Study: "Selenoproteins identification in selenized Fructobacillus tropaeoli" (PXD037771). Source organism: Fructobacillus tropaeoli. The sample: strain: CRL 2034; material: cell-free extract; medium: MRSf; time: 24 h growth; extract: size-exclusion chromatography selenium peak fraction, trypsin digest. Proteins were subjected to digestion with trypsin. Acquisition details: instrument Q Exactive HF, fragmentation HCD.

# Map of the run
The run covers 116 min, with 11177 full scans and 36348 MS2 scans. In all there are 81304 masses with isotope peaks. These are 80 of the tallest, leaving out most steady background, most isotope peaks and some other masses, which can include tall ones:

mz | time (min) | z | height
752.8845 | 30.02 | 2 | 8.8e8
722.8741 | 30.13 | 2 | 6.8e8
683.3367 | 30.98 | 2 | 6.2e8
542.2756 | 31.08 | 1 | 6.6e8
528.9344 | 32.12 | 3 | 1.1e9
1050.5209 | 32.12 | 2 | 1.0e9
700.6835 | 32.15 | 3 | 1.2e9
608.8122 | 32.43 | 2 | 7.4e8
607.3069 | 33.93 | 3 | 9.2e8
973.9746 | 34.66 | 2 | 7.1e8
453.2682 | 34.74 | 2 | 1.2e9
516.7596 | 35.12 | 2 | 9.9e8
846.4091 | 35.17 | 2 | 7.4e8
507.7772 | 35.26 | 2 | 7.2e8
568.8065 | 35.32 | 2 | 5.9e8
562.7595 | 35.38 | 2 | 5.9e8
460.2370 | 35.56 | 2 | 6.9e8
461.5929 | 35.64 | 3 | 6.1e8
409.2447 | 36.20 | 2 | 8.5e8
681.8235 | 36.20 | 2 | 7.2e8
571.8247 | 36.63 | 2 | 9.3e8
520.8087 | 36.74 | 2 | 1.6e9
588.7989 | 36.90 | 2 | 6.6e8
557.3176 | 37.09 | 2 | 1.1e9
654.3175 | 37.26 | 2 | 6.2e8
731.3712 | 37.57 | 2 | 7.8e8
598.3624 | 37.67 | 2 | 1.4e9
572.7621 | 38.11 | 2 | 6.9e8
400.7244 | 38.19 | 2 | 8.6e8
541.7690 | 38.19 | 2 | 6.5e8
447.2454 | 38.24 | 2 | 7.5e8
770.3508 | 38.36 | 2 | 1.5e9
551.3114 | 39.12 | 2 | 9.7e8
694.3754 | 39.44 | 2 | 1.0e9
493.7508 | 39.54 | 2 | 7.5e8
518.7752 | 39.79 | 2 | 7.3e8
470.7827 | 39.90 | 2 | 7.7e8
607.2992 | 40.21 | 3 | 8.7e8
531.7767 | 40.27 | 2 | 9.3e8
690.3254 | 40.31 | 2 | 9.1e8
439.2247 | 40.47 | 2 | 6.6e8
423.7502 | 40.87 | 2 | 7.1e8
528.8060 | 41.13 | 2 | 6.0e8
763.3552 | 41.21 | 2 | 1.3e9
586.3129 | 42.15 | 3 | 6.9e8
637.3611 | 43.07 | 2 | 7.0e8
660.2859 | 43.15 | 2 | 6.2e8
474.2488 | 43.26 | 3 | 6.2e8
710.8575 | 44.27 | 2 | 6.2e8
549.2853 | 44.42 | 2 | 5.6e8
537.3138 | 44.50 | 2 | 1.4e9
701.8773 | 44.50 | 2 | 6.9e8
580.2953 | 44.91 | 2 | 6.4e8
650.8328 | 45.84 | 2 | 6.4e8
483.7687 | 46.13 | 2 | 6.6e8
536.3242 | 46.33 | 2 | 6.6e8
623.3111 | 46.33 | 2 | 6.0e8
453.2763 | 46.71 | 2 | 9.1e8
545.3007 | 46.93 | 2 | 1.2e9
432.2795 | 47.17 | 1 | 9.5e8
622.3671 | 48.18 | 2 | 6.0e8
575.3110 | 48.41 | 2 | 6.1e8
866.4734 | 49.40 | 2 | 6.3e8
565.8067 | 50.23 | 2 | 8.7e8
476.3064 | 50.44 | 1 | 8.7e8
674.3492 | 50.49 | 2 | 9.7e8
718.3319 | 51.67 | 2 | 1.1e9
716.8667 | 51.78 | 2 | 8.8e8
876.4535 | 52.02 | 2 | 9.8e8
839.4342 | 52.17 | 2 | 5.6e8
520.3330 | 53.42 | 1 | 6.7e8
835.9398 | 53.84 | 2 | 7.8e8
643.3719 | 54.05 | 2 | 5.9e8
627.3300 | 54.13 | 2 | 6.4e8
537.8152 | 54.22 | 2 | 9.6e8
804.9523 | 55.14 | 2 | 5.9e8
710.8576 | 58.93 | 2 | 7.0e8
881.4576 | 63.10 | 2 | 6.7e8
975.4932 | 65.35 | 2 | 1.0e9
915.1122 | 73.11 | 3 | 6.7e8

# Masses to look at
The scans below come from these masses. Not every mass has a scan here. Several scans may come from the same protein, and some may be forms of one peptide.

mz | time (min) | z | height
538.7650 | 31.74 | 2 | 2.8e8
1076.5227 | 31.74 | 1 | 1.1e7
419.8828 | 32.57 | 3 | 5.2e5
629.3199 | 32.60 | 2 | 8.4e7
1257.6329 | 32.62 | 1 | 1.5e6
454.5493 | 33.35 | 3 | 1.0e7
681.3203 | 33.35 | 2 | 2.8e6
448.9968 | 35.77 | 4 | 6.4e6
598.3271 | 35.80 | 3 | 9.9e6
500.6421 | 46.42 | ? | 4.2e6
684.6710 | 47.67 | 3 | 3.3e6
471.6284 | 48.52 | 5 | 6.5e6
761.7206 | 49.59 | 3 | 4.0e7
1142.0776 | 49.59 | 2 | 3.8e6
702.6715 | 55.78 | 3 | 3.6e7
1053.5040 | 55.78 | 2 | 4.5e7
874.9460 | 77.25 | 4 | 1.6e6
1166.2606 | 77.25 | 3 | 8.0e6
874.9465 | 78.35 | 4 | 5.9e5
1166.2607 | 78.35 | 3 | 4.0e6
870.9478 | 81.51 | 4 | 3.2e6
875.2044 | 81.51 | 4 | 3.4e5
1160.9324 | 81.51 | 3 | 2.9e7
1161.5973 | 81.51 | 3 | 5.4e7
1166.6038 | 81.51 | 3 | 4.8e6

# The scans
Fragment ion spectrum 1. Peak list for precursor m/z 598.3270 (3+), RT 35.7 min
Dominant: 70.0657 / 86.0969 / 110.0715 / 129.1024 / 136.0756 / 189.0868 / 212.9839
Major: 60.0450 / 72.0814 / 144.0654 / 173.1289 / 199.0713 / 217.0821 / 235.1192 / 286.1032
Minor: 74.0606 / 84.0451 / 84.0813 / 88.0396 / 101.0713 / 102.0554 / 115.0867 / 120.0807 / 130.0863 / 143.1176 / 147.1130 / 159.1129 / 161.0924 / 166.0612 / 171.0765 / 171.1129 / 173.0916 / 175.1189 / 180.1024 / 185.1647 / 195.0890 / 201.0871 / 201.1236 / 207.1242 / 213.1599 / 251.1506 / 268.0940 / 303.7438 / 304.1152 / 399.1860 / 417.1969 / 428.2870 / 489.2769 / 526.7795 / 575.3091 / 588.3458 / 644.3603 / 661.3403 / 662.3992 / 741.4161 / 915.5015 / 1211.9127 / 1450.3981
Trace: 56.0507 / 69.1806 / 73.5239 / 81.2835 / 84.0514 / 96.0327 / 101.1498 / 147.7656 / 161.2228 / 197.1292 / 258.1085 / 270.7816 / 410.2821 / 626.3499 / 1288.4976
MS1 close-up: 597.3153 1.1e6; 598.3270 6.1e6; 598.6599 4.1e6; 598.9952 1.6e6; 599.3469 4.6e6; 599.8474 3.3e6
Plausible peptides:
1) DTSLKVPHGGGGVVQSVR (prob. 0.99)
Peak identities:
86.10 imm. L/I
110.07 imm. H
70.07 imm. P
189.09 a(2)
72.08 imm. V
286.10 b(3)-H2O
217.08 b(2)
235.12 int PH
199.07 b(2)-H2O
60.05 imm. S
173.13 int SL-CO
84.08 imm. K-NH3
175.12 y(1)
588.35 y(5)
428.29 int SLKV
74.06 imm. T
644.36 b(6)
575.31 y(12)^2+
489.28 y(4)
84.05 imm. Q-NH3
101.07 imm. Q
304.12 b(3)
207.12 int PH-CO
915.50 y(10)
399.19 b(4)-H2O
201.12 int SL
88.04 a(1)
195.09 int HG
526.78 y(11)^2+
741.42 b(7)
417.20 b(4)
197.13 int VP
626.35 b(6)-H2O

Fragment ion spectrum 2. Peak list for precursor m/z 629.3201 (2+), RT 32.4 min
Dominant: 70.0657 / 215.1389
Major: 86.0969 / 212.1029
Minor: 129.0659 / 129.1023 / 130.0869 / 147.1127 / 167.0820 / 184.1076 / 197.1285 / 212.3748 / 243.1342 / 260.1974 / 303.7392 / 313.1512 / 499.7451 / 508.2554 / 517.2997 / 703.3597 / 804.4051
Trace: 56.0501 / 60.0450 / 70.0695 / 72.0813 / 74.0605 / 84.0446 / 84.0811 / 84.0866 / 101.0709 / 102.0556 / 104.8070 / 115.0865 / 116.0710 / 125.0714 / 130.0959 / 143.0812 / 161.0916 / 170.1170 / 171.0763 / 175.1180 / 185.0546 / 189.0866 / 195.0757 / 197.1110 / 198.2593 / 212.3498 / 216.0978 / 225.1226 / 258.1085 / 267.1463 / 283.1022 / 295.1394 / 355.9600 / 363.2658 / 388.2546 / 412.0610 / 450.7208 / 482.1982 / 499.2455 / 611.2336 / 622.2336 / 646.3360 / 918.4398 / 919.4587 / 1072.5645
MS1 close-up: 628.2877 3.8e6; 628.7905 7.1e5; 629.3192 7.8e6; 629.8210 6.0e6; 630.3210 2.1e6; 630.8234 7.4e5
Plausible peptides:
1) EIPNTGEEQLK (prob. 0.99)
Peak identities:
70.07 imm. P
215.14 a(2)
212.10 int PN
86.10 imm. L/I
147.11 y(1)
508.26 y(9)^2+
129.10 y(1)-H2O
703.36 y(6)
184.11 int PN-CO
313.15 int PNT
243.13 b(2)
260.20 y(2)
804.41 y(7)
499.75 y(9)-NH3^2+
517.30 y(4)
130.09 y(1)-NH3
102.06 a(1)
388.25 y(3)
499.25 y(9)-H2O^2+
225.12 b(2)-H2O
84.04 imm. E-H2O
84.08 imm. K-NH3
258.11 int EQ
918.44 y(8)
101.07 imm. Q
646.34 y(5)
74.06 imm. T
450.72 y(8)-H2O^2+
216.10 int NT
295.14 int PNT-H2O

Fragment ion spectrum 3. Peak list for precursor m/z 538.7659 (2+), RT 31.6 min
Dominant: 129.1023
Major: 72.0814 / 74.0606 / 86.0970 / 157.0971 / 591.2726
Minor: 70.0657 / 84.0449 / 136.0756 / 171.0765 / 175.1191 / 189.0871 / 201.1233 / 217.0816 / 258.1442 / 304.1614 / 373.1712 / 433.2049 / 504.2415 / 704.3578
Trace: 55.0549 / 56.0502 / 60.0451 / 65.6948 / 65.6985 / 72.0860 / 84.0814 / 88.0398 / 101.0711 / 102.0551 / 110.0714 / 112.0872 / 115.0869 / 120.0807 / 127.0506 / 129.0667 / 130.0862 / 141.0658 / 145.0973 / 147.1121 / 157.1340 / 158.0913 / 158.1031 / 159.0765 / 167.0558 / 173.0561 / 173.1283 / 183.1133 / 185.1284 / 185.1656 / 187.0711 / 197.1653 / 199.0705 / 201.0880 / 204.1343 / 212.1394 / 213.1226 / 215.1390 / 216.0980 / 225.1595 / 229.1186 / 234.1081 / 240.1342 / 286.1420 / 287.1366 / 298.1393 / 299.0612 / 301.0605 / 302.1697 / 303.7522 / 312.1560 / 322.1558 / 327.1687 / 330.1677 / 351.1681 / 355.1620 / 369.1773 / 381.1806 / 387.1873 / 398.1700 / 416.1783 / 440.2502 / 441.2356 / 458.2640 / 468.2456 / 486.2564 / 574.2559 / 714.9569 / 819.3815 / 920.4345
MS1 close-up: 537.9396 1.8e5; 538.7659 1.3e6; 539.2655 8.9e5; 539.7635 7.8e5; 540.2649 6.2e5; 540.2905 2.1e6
Plausible peptides:
1) GVTDLSAEER (prob. 0.99)
Peak identities:
129.10 a(2)
591.27 y(5)
86.10 imm. L/I
157.10 b(2)
72.08 imm. V
74.06 imm. T
217.08 int TD
304.16 y(2)
175.12 y(1)
704.36 y(6)
504.24 y(4)
201.12 int VT
189.09 int TD-CO
258.14 b(3)
433.20 y(3)
84.04 imm. E-H2O
373.17 b(4)
355.16 b(4)-H2O
819.38 y(7)
387.19 int DLSA
330.17 int TDL
199.07 int TD-H2O
229.12 int DL
458.26 a(5)
240.13 b(3)-H2O
102.06 imm. E
159.08 int SA
468.25 b(5)-H2O
173.13 int VT-CO
920.43 y(8)
287.14 y(2)-NH3
183.11 int VT-H2O
60.05 imm. S
312.16 int TDL-H2O
158.09 y(1)-NH3
112.09 imm. R-NH3
141.07 int SA-H2O
201.09 int AE
486.26 b(5)
416.18 y(3)-NH3
88.04 imm. D

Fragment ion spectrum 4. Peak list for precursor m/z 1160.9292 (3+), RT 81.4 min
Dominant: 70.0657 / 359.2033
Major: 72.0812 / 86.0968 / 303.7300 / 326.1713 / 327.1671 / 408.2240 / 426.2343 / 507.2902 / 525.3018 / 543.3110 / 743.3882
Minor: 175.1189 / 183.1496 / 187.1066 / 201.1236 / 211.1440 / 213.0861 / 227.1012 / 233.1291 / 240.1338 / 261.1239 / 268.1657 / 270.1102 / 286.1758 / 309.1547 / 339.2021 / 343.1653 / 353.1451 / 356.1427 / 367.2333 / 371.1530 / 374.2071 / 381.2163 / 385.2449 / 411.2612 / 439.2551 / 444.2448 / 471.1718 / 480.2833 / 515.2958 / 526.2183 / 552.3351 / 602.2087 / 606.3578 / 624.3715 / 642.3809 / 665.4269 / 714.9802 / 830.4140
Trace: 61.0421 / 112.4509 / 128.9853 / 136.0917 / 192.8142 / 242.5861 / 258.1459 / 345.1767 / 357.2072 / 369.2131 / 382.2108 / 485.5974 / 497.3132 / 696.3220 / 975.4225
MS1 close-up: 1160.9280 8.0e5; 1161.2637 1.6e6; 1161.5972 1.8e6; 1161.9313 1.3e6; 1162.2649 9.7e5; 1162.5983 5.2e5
Plausible peptides:
1) GTVSVVVPEEDMPYLPDGTPIDILLSPMGVPSR (prob. 0.90)
Peak identities:
359.20 y(3)
70.07 imm. P
525.30 b(6)-H2O
326.17 int VPE
426.23 b(5)-H2O
86.10 imm. L/I
72.08 imm. V
743.39 y(7)
327.17 b(4)-H2O
543.31 b(6)
444.24 b(5)
624.37 b(7)-H2O
371.15 int PDGT
240.13 b(3)-H2O
439.26 int PIDI
830.41 y(8)
183.15 int LP-CO
261.12 int PY
175.12 y(1)
471.17 int PEED
515.30 y(5)
268.17 int VSV-H2O
411.26 int LLSP
286.18 int VSV
356.14 int PEE
233.13 int PY-CO
385.24 int VSVV
187.11 int VS
602.21 int PEEDM
374.21 int PYL
227.10 int PE
552.34 int PIDIL
211.14 int LP
270.11 int PDG
213.09 int PD
665.43 int PIDILL
201.12 int TV
642.38 b(7)
345.18 b(4)
369.21 int GTPI
258.15 b(3)

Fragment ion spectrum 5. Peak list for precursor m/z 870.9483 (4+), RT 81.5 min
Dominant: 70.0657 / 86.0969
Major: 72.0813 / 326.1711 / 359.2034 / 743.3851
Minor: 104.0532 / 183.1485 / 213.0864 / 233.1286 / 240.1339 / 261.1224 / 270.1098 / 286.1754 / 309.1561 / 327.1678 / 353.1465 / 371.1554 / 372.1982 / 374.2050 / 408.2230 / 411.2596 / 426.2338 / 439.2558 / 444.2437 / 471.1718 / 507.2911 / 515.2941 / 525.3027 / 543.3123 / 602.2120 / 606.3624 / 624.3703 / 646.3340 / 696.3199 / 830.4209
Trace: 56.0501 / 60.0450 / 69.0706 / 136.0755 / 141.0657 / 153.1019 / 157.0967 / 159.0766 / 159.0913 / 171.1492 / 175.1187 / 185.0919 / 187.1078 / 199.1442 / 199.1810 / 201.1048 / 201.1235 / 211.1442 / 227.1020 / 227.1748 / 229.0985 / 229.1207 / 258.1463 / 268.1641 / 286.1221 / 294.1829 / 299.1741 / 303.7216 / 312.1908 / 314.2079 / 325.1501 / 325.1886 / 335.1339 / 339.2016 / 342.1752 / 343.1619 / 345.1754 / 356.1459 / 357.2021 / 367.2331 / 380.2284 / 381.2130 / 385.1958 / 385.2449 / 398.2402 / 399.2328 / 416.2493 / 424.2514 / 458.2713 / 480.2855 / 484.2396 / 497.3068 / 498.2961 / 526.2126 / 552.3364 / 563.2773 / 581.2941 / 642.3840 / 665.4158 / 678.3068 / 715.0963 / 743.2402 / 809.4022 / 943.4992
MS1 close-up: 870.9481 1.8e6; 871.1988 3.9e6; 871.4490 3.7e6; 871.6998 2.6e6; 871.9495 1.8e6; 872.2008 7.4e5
Same neutral mass as scan 4, in a different charge state and at about the same time. Recurring here: that scan's b(5), b(6), b(7), y(1), y(3), y(5), y(7) and y(8).
Plausible peptides:
1) GTVSVVVPEEDMPYLPDGTPIDILLSPMGVPSR (prob. 0.90)
Peak identities:
86.10 imm. L/I
70.07 imm. P
359.20 y(3)
72.08 imm. V
743.39 y(7)
326.17 int VPE
426.23 b(5)-H2O
525.30 b(6)-H2O
371.16 int PDGT
515.29 y(5)
327.17 b(4)-H2O
104.05 imm. M
543.31 b(6)
240.13 b(3)-H2O
471.17 int PEED
830.42 y(8)
439.26 int PIDI
624.37 b(7)-H2O
261.12 int PY
602.21 int PEEDM
183.15 int LP-CO
213.09 int PD
444.24 b(5)
270.11 int PDG
372.20 y(7)^2+
233.13 int PY-CO
286.18 int VSV
374.21 int PYL
411.26 int LLSP
646.33 y(6)
356.15 int PEE
385.24 int VSVV
175.12 y(1)
268.16 int VSV-H2O
201.10 int MP-CO
642.38 b(7)
552.34 int PIDIL
185.09 int SP
227.10 int PE
187.11 int VS
345.18 b(4)
342.18 y(3)-NH3
258.15 b(3)
201.12 int TV
286.12 int PMG
136.08 imm. Y
211.14 int LP
227.17 int IL
581.29 int PDGTPI
458.27 y(4)
199.18 int IL-CO
416.25 a(5)
229.10 int MP
199.14 int VV
159.08 b(2)
60.05 imm. S
314.21 int LLS
312.19 int TPI
157.10 int GV
141.07 b(2)-H2O
171.15 int VV-CO
943.50 y(9)
294.18 int TPI-H2O

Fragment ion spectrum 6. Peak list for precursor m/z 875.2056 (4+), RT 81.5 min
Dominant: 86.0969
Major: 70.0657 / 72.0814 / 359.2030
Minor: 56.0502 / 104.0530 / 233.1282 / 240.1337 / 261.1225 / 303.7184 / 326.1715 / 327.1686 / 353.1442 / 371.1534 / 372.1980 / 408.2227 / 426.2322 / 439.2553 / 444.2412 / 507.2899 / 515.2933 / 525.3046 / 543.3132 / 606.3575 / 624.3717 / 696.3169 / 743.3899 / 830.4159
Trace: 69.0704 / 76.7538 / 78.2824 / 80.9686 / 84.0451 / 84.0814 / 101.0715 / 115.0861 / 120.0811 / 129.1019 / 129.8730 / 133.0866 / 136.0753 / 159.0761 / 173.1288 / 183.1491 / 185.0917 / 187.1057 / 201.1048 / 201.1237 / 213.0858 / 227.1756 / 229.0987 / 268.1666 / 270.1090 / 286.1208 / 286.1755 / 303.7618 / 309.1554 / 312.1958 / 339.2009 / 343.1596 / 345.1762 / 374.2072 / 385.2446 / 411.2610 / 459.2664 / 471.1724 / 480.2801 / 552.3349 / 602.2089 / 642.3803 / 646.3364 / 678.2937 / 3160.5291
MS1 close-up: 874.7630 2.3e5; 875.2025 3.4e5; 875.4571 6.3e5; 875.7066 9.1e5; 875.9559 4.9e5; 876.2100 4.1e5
Plausible peptides:
1) GTVSVVVPEEDM[Oxidation]PYLPDGTPIDILLSPMGVPSR with an M+1 precursor (prob. 0.90)
Peak identities:
86.10 imm. L/I
70.07 imm. P
359.20 y(3)
72.08 imm. V
326.17 int VPE
743.39 y(7)
426.23 b(5)-H2O
525.30 b(6)-H2O
515.29 y(5)
327.17 b(4)-H2O
371.15 int PDGT
624.37 b(7)-H2O
104.05 imm. M
543.31 b(6)
439.26 int PIDI
261.12 int PY
240.13 b(3)-H2O
444.24 b(5)
830.42 y(8)
372.20 y(7)^2+
233.13 int PY-CO
642.38 b(7)
552.33 int PIDIL
471.17 int PEED
201.12 int TV
270.11 int PDG
136.08 imm. Y
213.09 int PD
345.18 b(4)
286.12 int PMG
227.18 int IL
159.08 b(2)
286.18 int VSV
268.17 int VSV-H2O
411.26 int LLSP
187.11 int VS
173.13 int TV-CO
185.09 int SP
374.21 int PYL
646.34 y(6)
201.10 int PM-CO
385.24 int VSVV
84.05 imm. E-H2O
229.10 int PM

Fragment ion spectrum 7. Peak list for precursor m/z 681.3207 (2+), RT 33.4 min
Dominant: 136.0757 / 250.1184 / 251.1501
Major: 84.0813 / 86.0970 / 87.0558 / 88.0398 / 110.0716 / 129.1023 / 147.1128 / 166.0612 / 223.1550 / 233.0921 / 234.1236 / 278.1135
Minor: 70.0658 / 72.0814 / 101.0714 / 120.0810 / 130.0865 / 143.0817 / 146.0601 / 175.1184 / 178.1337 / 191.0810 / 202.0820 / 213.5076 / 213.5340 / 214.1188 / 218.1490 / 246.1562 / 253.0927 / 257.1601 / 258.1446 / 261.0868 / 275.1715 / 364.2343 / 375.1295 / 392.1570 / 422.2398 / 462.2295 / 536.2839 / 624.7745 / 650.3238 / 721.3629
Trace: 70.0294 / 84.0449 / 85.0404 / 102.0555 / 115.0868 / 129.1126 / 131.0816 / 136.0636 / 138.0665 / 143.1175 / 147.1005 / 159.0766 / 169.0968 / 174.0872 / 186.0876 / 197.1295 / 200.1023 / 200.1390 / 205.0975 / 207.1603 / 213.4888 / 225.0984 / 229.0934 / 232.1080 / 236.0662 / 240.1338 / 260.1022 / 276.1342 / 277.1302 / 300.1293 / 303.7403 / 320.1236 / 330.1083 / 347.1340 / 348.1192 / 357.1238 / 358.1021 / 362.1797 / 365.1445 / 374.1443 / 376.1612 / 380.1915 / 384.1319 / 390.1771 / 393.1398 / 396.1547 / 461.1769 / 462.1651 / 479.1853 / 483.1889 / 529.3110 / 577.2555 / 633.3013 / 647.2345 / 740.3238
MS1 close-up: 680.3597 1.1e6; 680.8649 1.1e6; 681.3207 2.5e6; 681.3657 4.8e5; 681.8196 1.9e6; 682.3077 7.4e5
Plausible peptides:
1) IHIEEYDSEAR (prob. 0.99)
Peak identities:
251.15 b(2)
136.08 imm. Y
86.10 imm. L/I
88.04 imm. D
110.07 imm. H
223.16 a(2)
364.23 b(3)
462.23 y(4)
246.16 y(2)
175.12 y(1)
624.77 y(10)^2+
84.04 imm. E-H2O
740.32 y(6)
102.06 imm. E
129.11 imm. R
577.26 y(5)
362.18 int HIE-H2O
380.19 int HIE

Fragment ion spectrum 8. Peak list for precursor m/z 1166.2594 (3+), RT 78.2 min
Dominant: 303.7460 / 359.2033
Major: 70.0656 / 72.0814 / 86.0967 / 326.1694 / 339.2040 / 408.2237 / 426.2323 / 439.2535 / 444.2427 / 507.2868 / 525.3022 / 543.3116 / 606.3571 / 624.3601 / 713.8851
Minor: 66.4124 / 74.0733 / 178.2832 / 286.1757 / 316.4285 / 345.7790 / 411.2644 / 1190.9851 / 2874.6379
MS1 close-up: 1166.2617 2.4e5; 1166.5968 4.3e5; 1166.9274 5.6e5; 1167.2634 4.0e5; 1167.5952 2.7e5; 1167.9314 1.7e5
Plausible peptides:
1) GTVSVVVPEEDMPYLPDGTPIDILLSPM[Oxidation]GVPSR (prob. 0.35)
2) GTVSVVVPEEDM[Oxidation]PYLPDGTPIDILLSPMGVPSR (prob. 0.25)
Positional isomers that this scan does not fully resolve.
Peak identities (first sequence):
359.20 y(3)
70.07 imm. P
426.23 b(5)-H2O
525.30 b(6)-H2O
86.10 imm. L/I
439.25 int PIDI
72.08 imm. V
326.17 int VPE
543.31 b(6)
624.36 b(7)-H2O
444.24 b(5)
286.18 int VSV

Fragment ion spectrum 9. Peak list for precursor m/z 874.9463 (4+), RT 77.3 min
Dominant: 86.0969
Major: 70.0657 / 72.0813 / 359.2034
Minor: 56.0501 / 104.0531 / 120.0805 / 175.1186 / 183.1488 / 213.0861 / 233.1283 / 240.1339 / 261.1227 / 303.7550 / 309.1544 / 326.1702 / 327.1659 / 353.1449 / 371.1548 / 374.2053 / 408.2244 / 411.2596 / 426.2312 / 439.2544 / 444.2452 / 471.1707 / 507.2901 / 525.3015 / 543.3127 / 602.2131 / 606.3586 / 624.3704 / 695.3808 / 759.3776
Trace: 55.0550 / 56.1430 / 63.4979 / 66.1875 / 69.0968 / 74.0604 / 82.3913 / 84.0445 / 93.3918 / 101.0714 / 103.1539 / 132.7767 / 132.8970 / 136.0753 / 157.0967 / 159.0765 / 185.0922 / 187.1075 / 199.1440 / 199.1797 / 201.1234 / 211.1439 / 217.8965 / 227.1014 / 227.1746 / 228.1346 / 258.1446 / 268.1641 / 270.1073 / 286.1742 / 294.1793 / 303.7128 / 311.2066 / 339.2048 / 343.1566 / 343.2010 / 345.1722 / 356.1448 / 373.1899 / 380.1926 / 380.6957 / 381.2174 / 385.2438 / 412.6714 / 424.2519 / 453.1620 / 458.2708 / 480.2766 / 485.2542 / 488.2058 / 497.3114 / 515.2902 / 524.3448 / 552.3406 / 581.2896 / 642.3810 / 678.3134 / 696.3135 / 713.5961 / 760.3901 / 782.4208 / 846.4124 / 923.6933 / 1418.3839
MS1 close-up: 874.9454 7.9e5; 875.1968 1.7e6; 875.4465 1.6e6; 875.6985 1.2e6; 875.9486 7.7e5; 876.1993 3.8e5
Against scan 4, this peptide measures about 15.99 Da heavier. Recurring here: scan 4's b(3), b(4), b(5), b(6), b(7), y(1), y(3) and y(5). Moved by the same mass: scan 4's y(7) to 759.38, y(8) to 846.41.
Plausible peptides:
1) GTVSVVVPEEDMPYLPDGTPIDILLSPM[Oxidation]GVPSR (prob. 0.90)
Peak identities:
86.10 imm. L/I
70.07 imm. P
72.08 imm. V
359.20 y(3)
426.23 b(5)-H2O
326.17 int VPE
371.15 int PDGT
525.30 b(6)-H2O
543.31 b(6)
439.25 int PIDI
759.38 y(7)
695.38 y(7)-CH4SO
104.05 imm. M
327.17 b(4)-H2O
240.13 b(3)-H2O
261.12 int PY
624.37 b(7)-H2O
471.17 int PEED
183.15 int LP-CO
411.26 int LLSP
444.25 b(5)
213.09 int PD
374.21 int PYL
233.13 int PY-CO
602.21 int PEEDM
175.12 y(1)
286.17 int VSV
136.08 imm. Y
201.12 int TV
227.17 int IL
380.19 y(7)^2+
159.08 b(2)
268.16 int VSV-H2O
185.09 int SP
515.29 y(5)
74.06 imm. T
227.10 int PE
458.27 y(4)
187.11 int VS
846.41 y(8)
642.38 b(7)
385.24 int VSVV
211.14 int LP
356.14 int PEE
84.04 imm. E-H2O
199.18 int IL-CO
552.34 int PIDIL
581.29 int PDGTPI
270.11 int PDG
345.17 b(4)
258.14 b(3)
157.10 int GV
199.14 int VV

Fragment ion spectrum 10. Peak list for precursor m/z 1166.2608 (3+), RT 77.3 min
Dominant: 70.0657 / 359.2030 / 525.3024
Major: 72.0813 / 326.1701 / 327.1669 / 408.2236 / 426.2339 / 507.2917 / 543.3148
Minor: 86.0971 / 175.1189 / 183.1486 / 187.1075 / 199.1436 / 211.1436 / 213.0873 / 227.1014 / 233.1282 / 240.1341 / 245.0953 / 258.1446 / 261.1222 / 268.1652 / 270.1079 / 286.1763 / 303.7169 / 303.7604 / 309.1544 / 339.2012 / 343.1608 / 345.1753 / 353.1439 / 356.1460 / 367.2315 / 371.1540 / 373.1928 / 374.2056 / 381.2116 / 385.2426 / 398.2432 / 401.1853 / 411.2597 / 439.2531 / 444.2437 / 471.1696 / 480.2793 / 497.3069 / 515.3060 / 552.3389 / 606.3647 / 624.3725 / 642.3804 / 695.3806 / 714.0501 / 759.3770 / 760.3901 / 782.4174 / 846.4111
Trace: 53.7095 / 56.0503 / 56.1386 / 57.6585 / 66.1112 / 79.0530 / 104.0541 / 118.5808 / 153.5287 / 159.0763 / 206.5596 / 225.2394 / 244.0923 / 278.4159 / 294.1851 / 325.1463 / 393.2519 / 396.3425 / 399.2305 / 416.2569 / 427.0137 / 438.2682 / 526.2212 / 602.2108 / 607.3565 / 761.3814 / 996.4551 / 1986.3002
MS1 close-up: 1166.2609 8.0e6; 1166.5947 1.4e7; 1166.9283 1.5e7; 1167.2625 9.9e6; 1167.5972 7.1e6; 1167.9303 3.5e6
The same neutral mass as scan 9, in a different charge state and at about the same time. The peaks in common include scan 9's b(4), b(5), b(6), b(7), y(1), y(3), y(7) and y(8).
Plausible peptides:
1) GTVSVVVPEEDMPYLPDGTPIDILLSPM[Oxidation]GVPSR (prob. 0.90)
Peak identities:
359.20 y(3)
70.07 imm. P
525.30 b(6)-H2O
426.23 b(5)-H2O
326.17 int VPE
327.17 b(4)-H2O
543.31 b(6)
72.08 imm. V
624.37 b(7)-H2O
86.10 imm. L/I
183.15 int LP-CO
439.25 int PIDI
371.15 int PDGT
471.17 int PEED
444.24 b(5)
759.38 y(7)
411.26 int LLSP
695.38 y(7)-CH4SO
240.13 b(3)-H2O
175.12 y(1)
268.17 int VSV-H2O
286.18 int VSV
356.15 int PEE
270.11 int PDG
401.19 int PM[Oxidation]GV
642.38 b(7)
552.34 int PIDIL
211.14 int LP
199.14 int VV
385.24 int VSVV
846.41 y(8)
187.11 int VS
261.12 int PY
374.21 int PYL
227.10 int PE
258.14 b(3)
245.10 int PM[Oxidation]
213.09 int PD
233.13 int PY-CO
782.42 y(8)-CH4SO
345.18 b(4)
602.21 int PEEDM
159.08 b(2)
104.05 imm. M

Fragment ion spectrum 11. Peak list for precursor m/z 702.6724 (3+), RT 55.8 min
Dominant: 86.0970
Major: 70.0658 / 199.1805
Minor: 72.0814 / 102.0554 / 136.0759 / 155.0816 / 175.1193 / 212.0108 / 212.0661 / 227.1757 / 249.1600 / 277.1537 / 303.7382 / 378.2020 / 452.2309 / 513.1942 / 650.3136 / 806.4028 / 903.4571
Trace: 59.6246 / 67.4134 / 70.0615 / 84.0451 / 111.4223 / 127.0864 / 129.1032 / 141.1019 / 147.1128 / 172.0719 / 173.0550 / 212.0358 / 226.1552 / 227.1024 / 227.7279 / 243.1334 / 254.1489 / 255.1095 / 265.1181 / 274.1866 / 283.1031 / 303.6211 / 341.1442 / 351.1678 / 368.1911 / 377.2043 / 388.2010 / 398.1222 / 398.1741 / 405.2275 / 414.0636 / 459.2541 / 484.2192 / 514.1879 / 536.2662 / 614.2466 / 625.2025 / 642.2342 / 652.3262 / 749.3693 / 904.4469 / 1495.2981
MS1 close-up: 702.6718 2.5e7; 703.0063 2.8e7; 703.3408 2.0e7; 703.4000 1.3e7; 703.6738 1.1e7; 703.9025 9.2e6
Plausible peptides:
1) IYTPENGDELAPGVNMMVR (prob. 0.99)
Peak identities:
86.10 imm. L/I
70.07 imm. P
155.08 int PG
249.16 a(2)
452.23 y(8)^2+
277.15 b(2)
72.08 imm. V
136.08 imm. Y
175.12 y(1)
378.20 b(3)
102.06 imm. E
650.31 y(5)
903.46 y(8)
806.40 y(7)
513.19 int PENGD
642.23 int PENGDE
405.23 y(3)
536.27 y(4)
368.19 int PGVN
227.10 int PE
341.14 int PEN
254.15 int PGV
265.12 int YT
127.09 int PG-CO
274.19 y(2)
749.37 y(6)
84.05 imm. E-H2O
173.06 int GD
243.13 int EL
172.07 int NG
388.20 y(3)-NH3

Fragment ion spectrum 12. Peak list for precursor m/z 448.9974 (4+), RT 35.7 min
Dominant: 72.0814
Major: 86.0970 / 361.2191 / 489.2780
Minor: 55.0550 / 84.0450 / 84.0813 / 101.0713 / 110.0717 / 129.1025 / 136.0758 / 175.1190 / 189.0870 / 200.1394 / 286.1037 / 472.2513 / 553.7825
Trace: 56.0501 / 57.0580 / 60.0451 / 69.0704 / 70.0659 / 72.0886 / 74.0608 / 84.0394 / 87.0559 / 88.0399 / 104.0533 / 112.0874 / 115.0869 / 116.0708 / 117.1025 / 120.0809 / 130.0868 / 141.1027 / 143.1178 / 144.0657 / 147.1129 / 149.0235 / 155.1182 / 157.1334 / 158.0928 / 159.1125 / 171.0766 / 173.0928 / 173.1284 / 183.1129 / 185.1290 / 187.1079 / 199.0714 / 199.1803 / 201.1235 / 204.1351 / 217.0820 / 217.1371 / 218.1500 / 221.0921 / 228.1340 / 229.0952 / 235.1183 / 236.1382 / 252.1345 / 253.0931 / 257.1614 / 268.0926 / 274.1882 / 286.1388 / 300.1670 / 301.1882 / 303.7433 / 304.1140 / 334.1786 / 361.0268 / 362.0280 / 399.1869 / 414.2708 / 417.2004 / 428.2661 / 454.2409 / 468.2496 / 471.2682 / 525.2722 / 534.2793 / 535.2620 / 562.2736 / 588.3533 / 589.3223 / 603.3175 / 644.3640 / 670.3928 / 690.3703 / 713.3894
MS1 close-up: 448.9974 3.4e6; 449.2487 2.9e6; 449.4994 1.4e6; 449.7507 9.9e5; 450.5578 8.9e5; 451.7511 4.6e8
Same neutral mass as scan 1, at another charge and at about the same time. The peaks in common include that scan's b(2), b(3), b(4), b(6), y(1) and y(4).
Plausible peptides:
1) DTSLKVPHGGGGVVQSVR (prob. 0.99)
Peak identities:
72.08 imm. V
86.10 imm. L/I
489.28 y(4)
361.22 y(3)
175.12 y(1)
84.05 imm. Q-NH3
472.25 y(4)-NH3
200.14 int VQ-CO
101.07 imm. Q
286.10 b(3)-H2O
84.08 imm. K-NH3
189.09 a(2)
110.07 imm. H
553.78 b(12)^2+
471.27 y(4)-H2O
70.07 imm. P
217.08 b(2)
158.09 y(1)-NH3
274.19 y(2)
199.07 b(2)-H2O
399.19 b(4)-H2O
159.11 int SV-CO
88.04 a(1)
228.13 int VQ
304.11 b(3)
60.05 imm. S
173.13 int SL-CO
183.11 int SL-H2O
603.32 b(13)^2+
644.36 b(6)
74.06 imm. T
187.11 int SV
257.16 y(2)-NH3
670.39 y(6)-NH3
417.20 b(4)
236.14 y(4)-H2O^2+
235.12 int PH
201.12 int SL
112.09 imm. R-NH3
229.10 int GGGG
468.25 b(9)^2+
525.27 b(11)^2+

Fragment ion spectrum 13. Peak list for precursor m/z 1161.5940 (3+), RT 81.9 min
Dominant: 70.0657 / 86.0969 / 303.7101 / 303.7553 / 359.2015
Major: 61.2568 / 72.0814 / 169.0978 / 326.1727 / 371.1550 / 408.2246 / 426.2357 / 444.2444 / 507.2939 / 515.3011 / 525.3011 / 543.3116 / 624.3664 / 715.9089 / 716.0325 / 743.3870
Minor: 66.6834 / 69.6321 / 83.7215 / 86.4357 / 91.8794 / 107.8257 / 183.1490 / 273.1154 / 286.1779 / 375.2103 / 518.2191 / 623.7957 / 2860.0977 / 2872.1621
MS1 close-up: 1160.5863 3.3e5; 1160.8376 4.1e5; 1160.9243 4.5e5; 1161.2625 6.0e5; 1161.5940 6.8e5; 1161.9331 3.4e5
Plausible peptides:
1) GTVSVVVPEEDMPYLPDGTPIDILLSPMGVPSR with an M+2 precursor (prob. 0.60)
Peak identities:
86.10 imm. L/I
359.20 y(3)
70.07 imm. P
426.24 b(5)-H2O
72.08 imm. V
743.39 y(7)
543.31 b(6)
444.24 b(5)
525.30 b(6)-H2O
326.17 int VPE
624.37 b(7)-H2O
371.16 int PDGT
286.18 int VSV

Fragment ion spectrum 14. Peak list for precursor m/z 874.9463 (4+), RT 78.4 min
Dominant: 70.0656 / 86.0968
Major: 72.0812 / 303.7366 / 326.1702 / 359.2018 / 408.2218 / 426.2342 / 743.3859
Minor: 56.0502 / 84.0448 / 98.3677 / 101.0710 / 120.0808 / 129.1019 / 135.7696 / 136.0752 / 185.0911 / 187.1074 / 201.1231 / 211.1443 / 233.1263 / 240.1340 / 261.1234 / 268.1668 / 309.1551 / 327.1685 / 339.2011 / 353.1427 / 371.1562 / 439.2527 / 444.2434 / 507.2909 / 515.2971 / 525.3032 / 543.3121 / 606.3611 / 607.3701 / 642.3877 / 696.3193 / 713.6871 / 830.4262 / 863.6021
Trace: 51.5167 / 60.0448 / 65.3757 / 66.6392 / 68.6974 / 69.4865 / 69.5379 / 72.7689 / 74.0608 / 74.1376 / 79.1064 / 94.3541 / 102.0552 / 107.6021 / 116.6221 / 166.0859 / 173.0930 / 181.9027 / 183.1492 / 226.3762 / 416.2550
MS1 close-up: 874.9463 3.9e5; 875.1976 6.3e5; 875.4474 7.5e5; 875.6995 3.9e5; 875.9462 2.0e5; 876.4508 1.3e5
Same precursor as scan 9. A modification may sit on another residue here, which would move the fragments between the two sites. The peaks in common include scan 9's b(5), b(6), b(7), y(3) and y(5).
Plausible peptides:
1) GTVSVVVPEEDM[Oxidation]PYLPDGTPIDILLSPMGVPSR (prob. 0.60)
Peak identities:
86.10 imm. L/I
70.07 imm. P
72.08 imm. V
326.17 int VPE
743.39 y(7)
359.20 y(3)
426.23 b(5)-H2O
525.30 b(6)-H2O
327.17 b(4)-H2O
371.16 int PDGT
543.31 b(6)
136.08 imm. Y
240.13 b(3)-H2O
439.25 int PIDI
201.12 int TV
515.30 y(5)
233.13 int PY-CO
261.12 int PY
830.43 y(8)
211.14 int LP
84.04 imm. E-H2O
187.11 int VS
642.39 b(7)
444.24 b(5)
185.09 int SP
183.15 int LP-CO
74.06 imm. T
102.06 imm. E
60.04 imm. S

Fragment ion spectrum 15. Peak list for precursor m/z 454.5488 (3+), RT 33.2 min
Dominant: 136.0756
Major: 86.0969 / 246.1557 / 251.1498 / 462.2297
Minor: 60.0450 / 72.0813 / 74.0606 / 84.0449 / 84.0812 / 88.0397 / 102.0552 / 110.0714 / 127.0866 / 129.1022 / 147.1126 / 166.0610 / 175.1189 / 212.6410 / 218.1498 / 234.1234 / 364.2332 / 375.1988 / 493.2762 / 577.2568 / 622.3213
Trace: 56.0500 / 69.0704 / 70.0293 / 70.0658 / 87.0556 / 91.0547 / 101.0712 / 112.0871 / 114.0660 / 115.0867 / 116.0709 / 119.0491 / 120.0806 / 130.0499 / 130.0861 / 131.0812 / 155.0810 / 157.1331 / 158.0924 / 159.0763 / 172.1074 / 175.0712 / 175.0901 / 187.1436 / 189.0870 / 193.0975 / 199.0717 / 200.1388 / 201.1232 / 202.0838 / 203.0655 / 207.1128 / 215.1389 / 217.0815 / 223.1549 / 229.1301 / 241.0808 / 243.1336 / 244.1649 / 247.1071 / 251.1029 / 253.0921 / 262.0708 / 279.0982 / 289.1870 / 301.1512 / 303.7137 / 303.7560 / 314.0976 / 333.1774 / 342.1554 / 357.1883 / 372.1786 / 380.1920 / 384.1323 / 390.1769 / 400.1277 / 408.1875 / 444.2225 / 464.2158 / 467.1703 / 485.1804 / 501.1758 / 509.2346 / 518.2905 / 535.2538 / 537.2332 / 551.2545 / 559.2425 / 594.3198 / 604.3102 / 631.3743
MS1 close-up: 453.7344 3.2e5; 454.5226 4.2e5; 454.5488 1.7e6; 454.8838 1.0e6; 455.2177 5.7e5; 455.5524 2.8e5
The same neutral mass as scan 7, at another charge and at about the same time. Shared peaks include scan 7's b(2), b(3), y(1), y(2), y(4) and y(5).
Plausible peptides:
1) IHIEEYDSEAR (prob. 0.99)
Peak identities:
136.08 imm. Y
86.10 imm. L/I
246.16 y(2)
251.15 b(2)
462.23 y(4)
110.07 imm. H
88.04 imm. D
102.06 imm. E
577.26 y(5)
84.04 imm. E-H2O
364.23 b(3)
175.12 y(1)
375.20 y(3)
60.05 imm. S
622.32 b(5)
493.28 b(4)
223.15 a(2)
559.24 y(5)-H2O
229.13 y(2)-NH3
509.23 int HIEE
158.09 y(1)-NH3
279.10 int YD
217.08 int SE
215.14 int IE-CO
189.09 int SE-CO
380.19 int HIE
594.32 a(5)
357.19 y(3)-H2O
243.13 int IE
175.07 int DS-CO
203.07 int DS
372.18 int IEE
112.09 imm. R-NH3
444.22 y(4)-H2O
199.07 int SE-H2O
604.31 b(5)-H2O
251.10 int YD-CO

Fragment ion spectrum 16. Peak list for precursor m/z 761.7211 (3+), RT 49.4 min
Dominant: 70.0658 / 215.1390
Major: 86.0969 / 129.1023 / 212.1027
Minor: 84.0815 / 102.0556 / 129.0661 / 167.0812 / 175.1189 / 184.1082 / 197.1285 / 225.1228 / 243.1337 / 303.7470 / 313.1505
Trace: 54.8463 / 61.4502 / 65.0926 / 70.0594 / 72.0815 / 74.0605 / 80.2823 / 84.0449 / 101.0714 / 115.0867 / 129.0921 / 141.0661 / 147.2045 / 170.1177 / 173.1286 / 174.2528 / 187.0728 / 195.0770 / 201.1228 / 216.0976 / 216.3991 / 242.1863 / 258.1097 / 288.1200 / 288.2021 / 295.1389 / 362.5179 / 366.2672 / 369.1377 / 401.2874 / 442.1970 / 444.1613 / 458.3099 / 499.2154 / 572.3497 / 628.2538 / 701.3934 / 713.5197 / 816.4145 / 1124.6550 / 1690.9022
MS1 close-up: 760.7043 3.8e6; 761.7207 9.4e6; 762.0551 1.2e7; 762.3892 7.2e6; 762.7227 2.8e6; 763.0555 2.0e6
Plausible peptides:
1) EIPNTGEEQLKDLDENGIIR (prob. 0.90)
Peak identities:
70.07 imm. P
215.14 a(2)
86.10 imm. L/I
212.10 int PN
243.13 b(2)
313.15 int PNT
175.12 y(1)
225.12 b(2)-H2O
184.11 int PN-CO
102.06 a(1)
84.08 imm. K-NH3
701.39 y(6)
572.35 y(5)
84.04 imm. E-H2O
458.31 y(4)
288.20 y(2)
242.19 int LK
816.41 y(7)
295.14 int PNT-H2O
101.07 imm. Q
258.11 int EQ
216.10 int NT
74.06 imm. T
401.29 y(3)
288.12 int TGE
499.22 int PNTGE
628.25 int PNTGEE
187.07 int GE

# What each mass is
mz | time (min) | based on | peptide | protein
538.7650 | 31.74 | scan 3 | GVTDLSAEER | rpoB
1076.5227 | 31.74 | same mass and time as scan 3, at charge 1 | GVTDLSAEER | rpoB
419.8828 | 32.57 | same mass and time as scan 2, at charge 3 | EIPNTGEEQLK | rpoB
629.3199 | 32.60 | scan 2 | EIPNTGEEQLK | rpoB
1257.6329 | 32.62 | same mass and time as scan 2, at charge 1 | EIPNTGEEQLK | rpoB
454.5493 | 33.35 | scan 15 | IHIEEYDSEAR | rpoB
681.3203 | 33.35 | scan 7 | IHIEEYDSEAR | rpoB
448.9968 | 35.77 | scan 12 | DTSLKVPHGGGGVVQSVR | rpoB
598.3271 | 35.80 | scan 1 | DTSLKVPHGGGGVVQSVR | rpoB
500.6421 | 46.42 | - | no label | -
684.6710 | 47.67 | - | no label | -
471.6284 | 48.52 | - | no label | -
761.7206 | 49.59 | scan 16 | EIPNTGEEQLKDLDENGIIR | rpoB
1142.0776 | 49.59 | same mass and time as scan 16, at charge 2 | EIPNTGEEQLKDLDENGIIR | rpoB
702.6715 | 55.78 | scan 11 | IYTPENGDELAPGVNMMVR | rpoB
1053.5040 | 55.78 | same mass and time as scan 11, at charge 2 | IYTPENGDELAPGVNMMVR | rpoB
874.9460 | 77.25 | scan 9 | GTVSVVVPEEDMPYLPDGTPIDILLSPM[Oxidation]GVPSR | rpoB
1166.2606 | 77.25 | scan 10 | GTVSVVVPEEDMPYLPDGTPIDILLSPM[Oxidation]GVPSR | rpoB
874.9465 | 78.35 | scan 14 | GTVSVVVPEEDM[Oxidation]PYLPDGTPIDILLSPMGVPSR (uncertain) | rpoB, if the peptide is right
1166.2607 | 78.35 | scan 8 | GTVSVVVPEEDMPYLPDGTPIDILLSPM[Oxidation]GVPSR (only a guess) | rpoB, if the peptide is right
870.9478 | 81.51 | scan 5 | GTVSVVVPEEDMPYLPDGTPIDILLSPMGVPSR | rpoB
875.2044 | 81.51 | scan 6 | GTVSVVVPEEDM[Oxidation]PYLPDGTPIDILLSPMGVPSR with an M+1 precursor | rpoB
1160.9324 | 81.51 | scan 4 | GTVSVVVPEEDMPYLPDGTPIDILLSPMGVPSR | rpoB
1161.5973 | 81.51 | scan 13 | GTVSVVVPEEDMPYLPDGTPIDILLSPMGVPSR with an M+2 precursor (uncertain) | rpoB, if the peptide is right
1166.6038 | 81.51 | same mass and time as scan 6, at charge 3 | GTVSVVVPEEDM[Oxidation]PYLPDGTPIDILLSPMGVPSR with an M+1 precursor | rpoB

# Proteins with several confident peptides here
- Scans 1, 2, 3, 4, 5, 6, 7, 9, 10, 11, 12, 15 and 16: 7 peptides of DNA-directed RNA polymerase subunit beta (rpoB, A0A3F3HHE0). These scans cover residues 788-798, 810-829, 848-857, 872-908 and 931-963 of its 1205 residues. Scans 8, 13 and 14 may belong here too.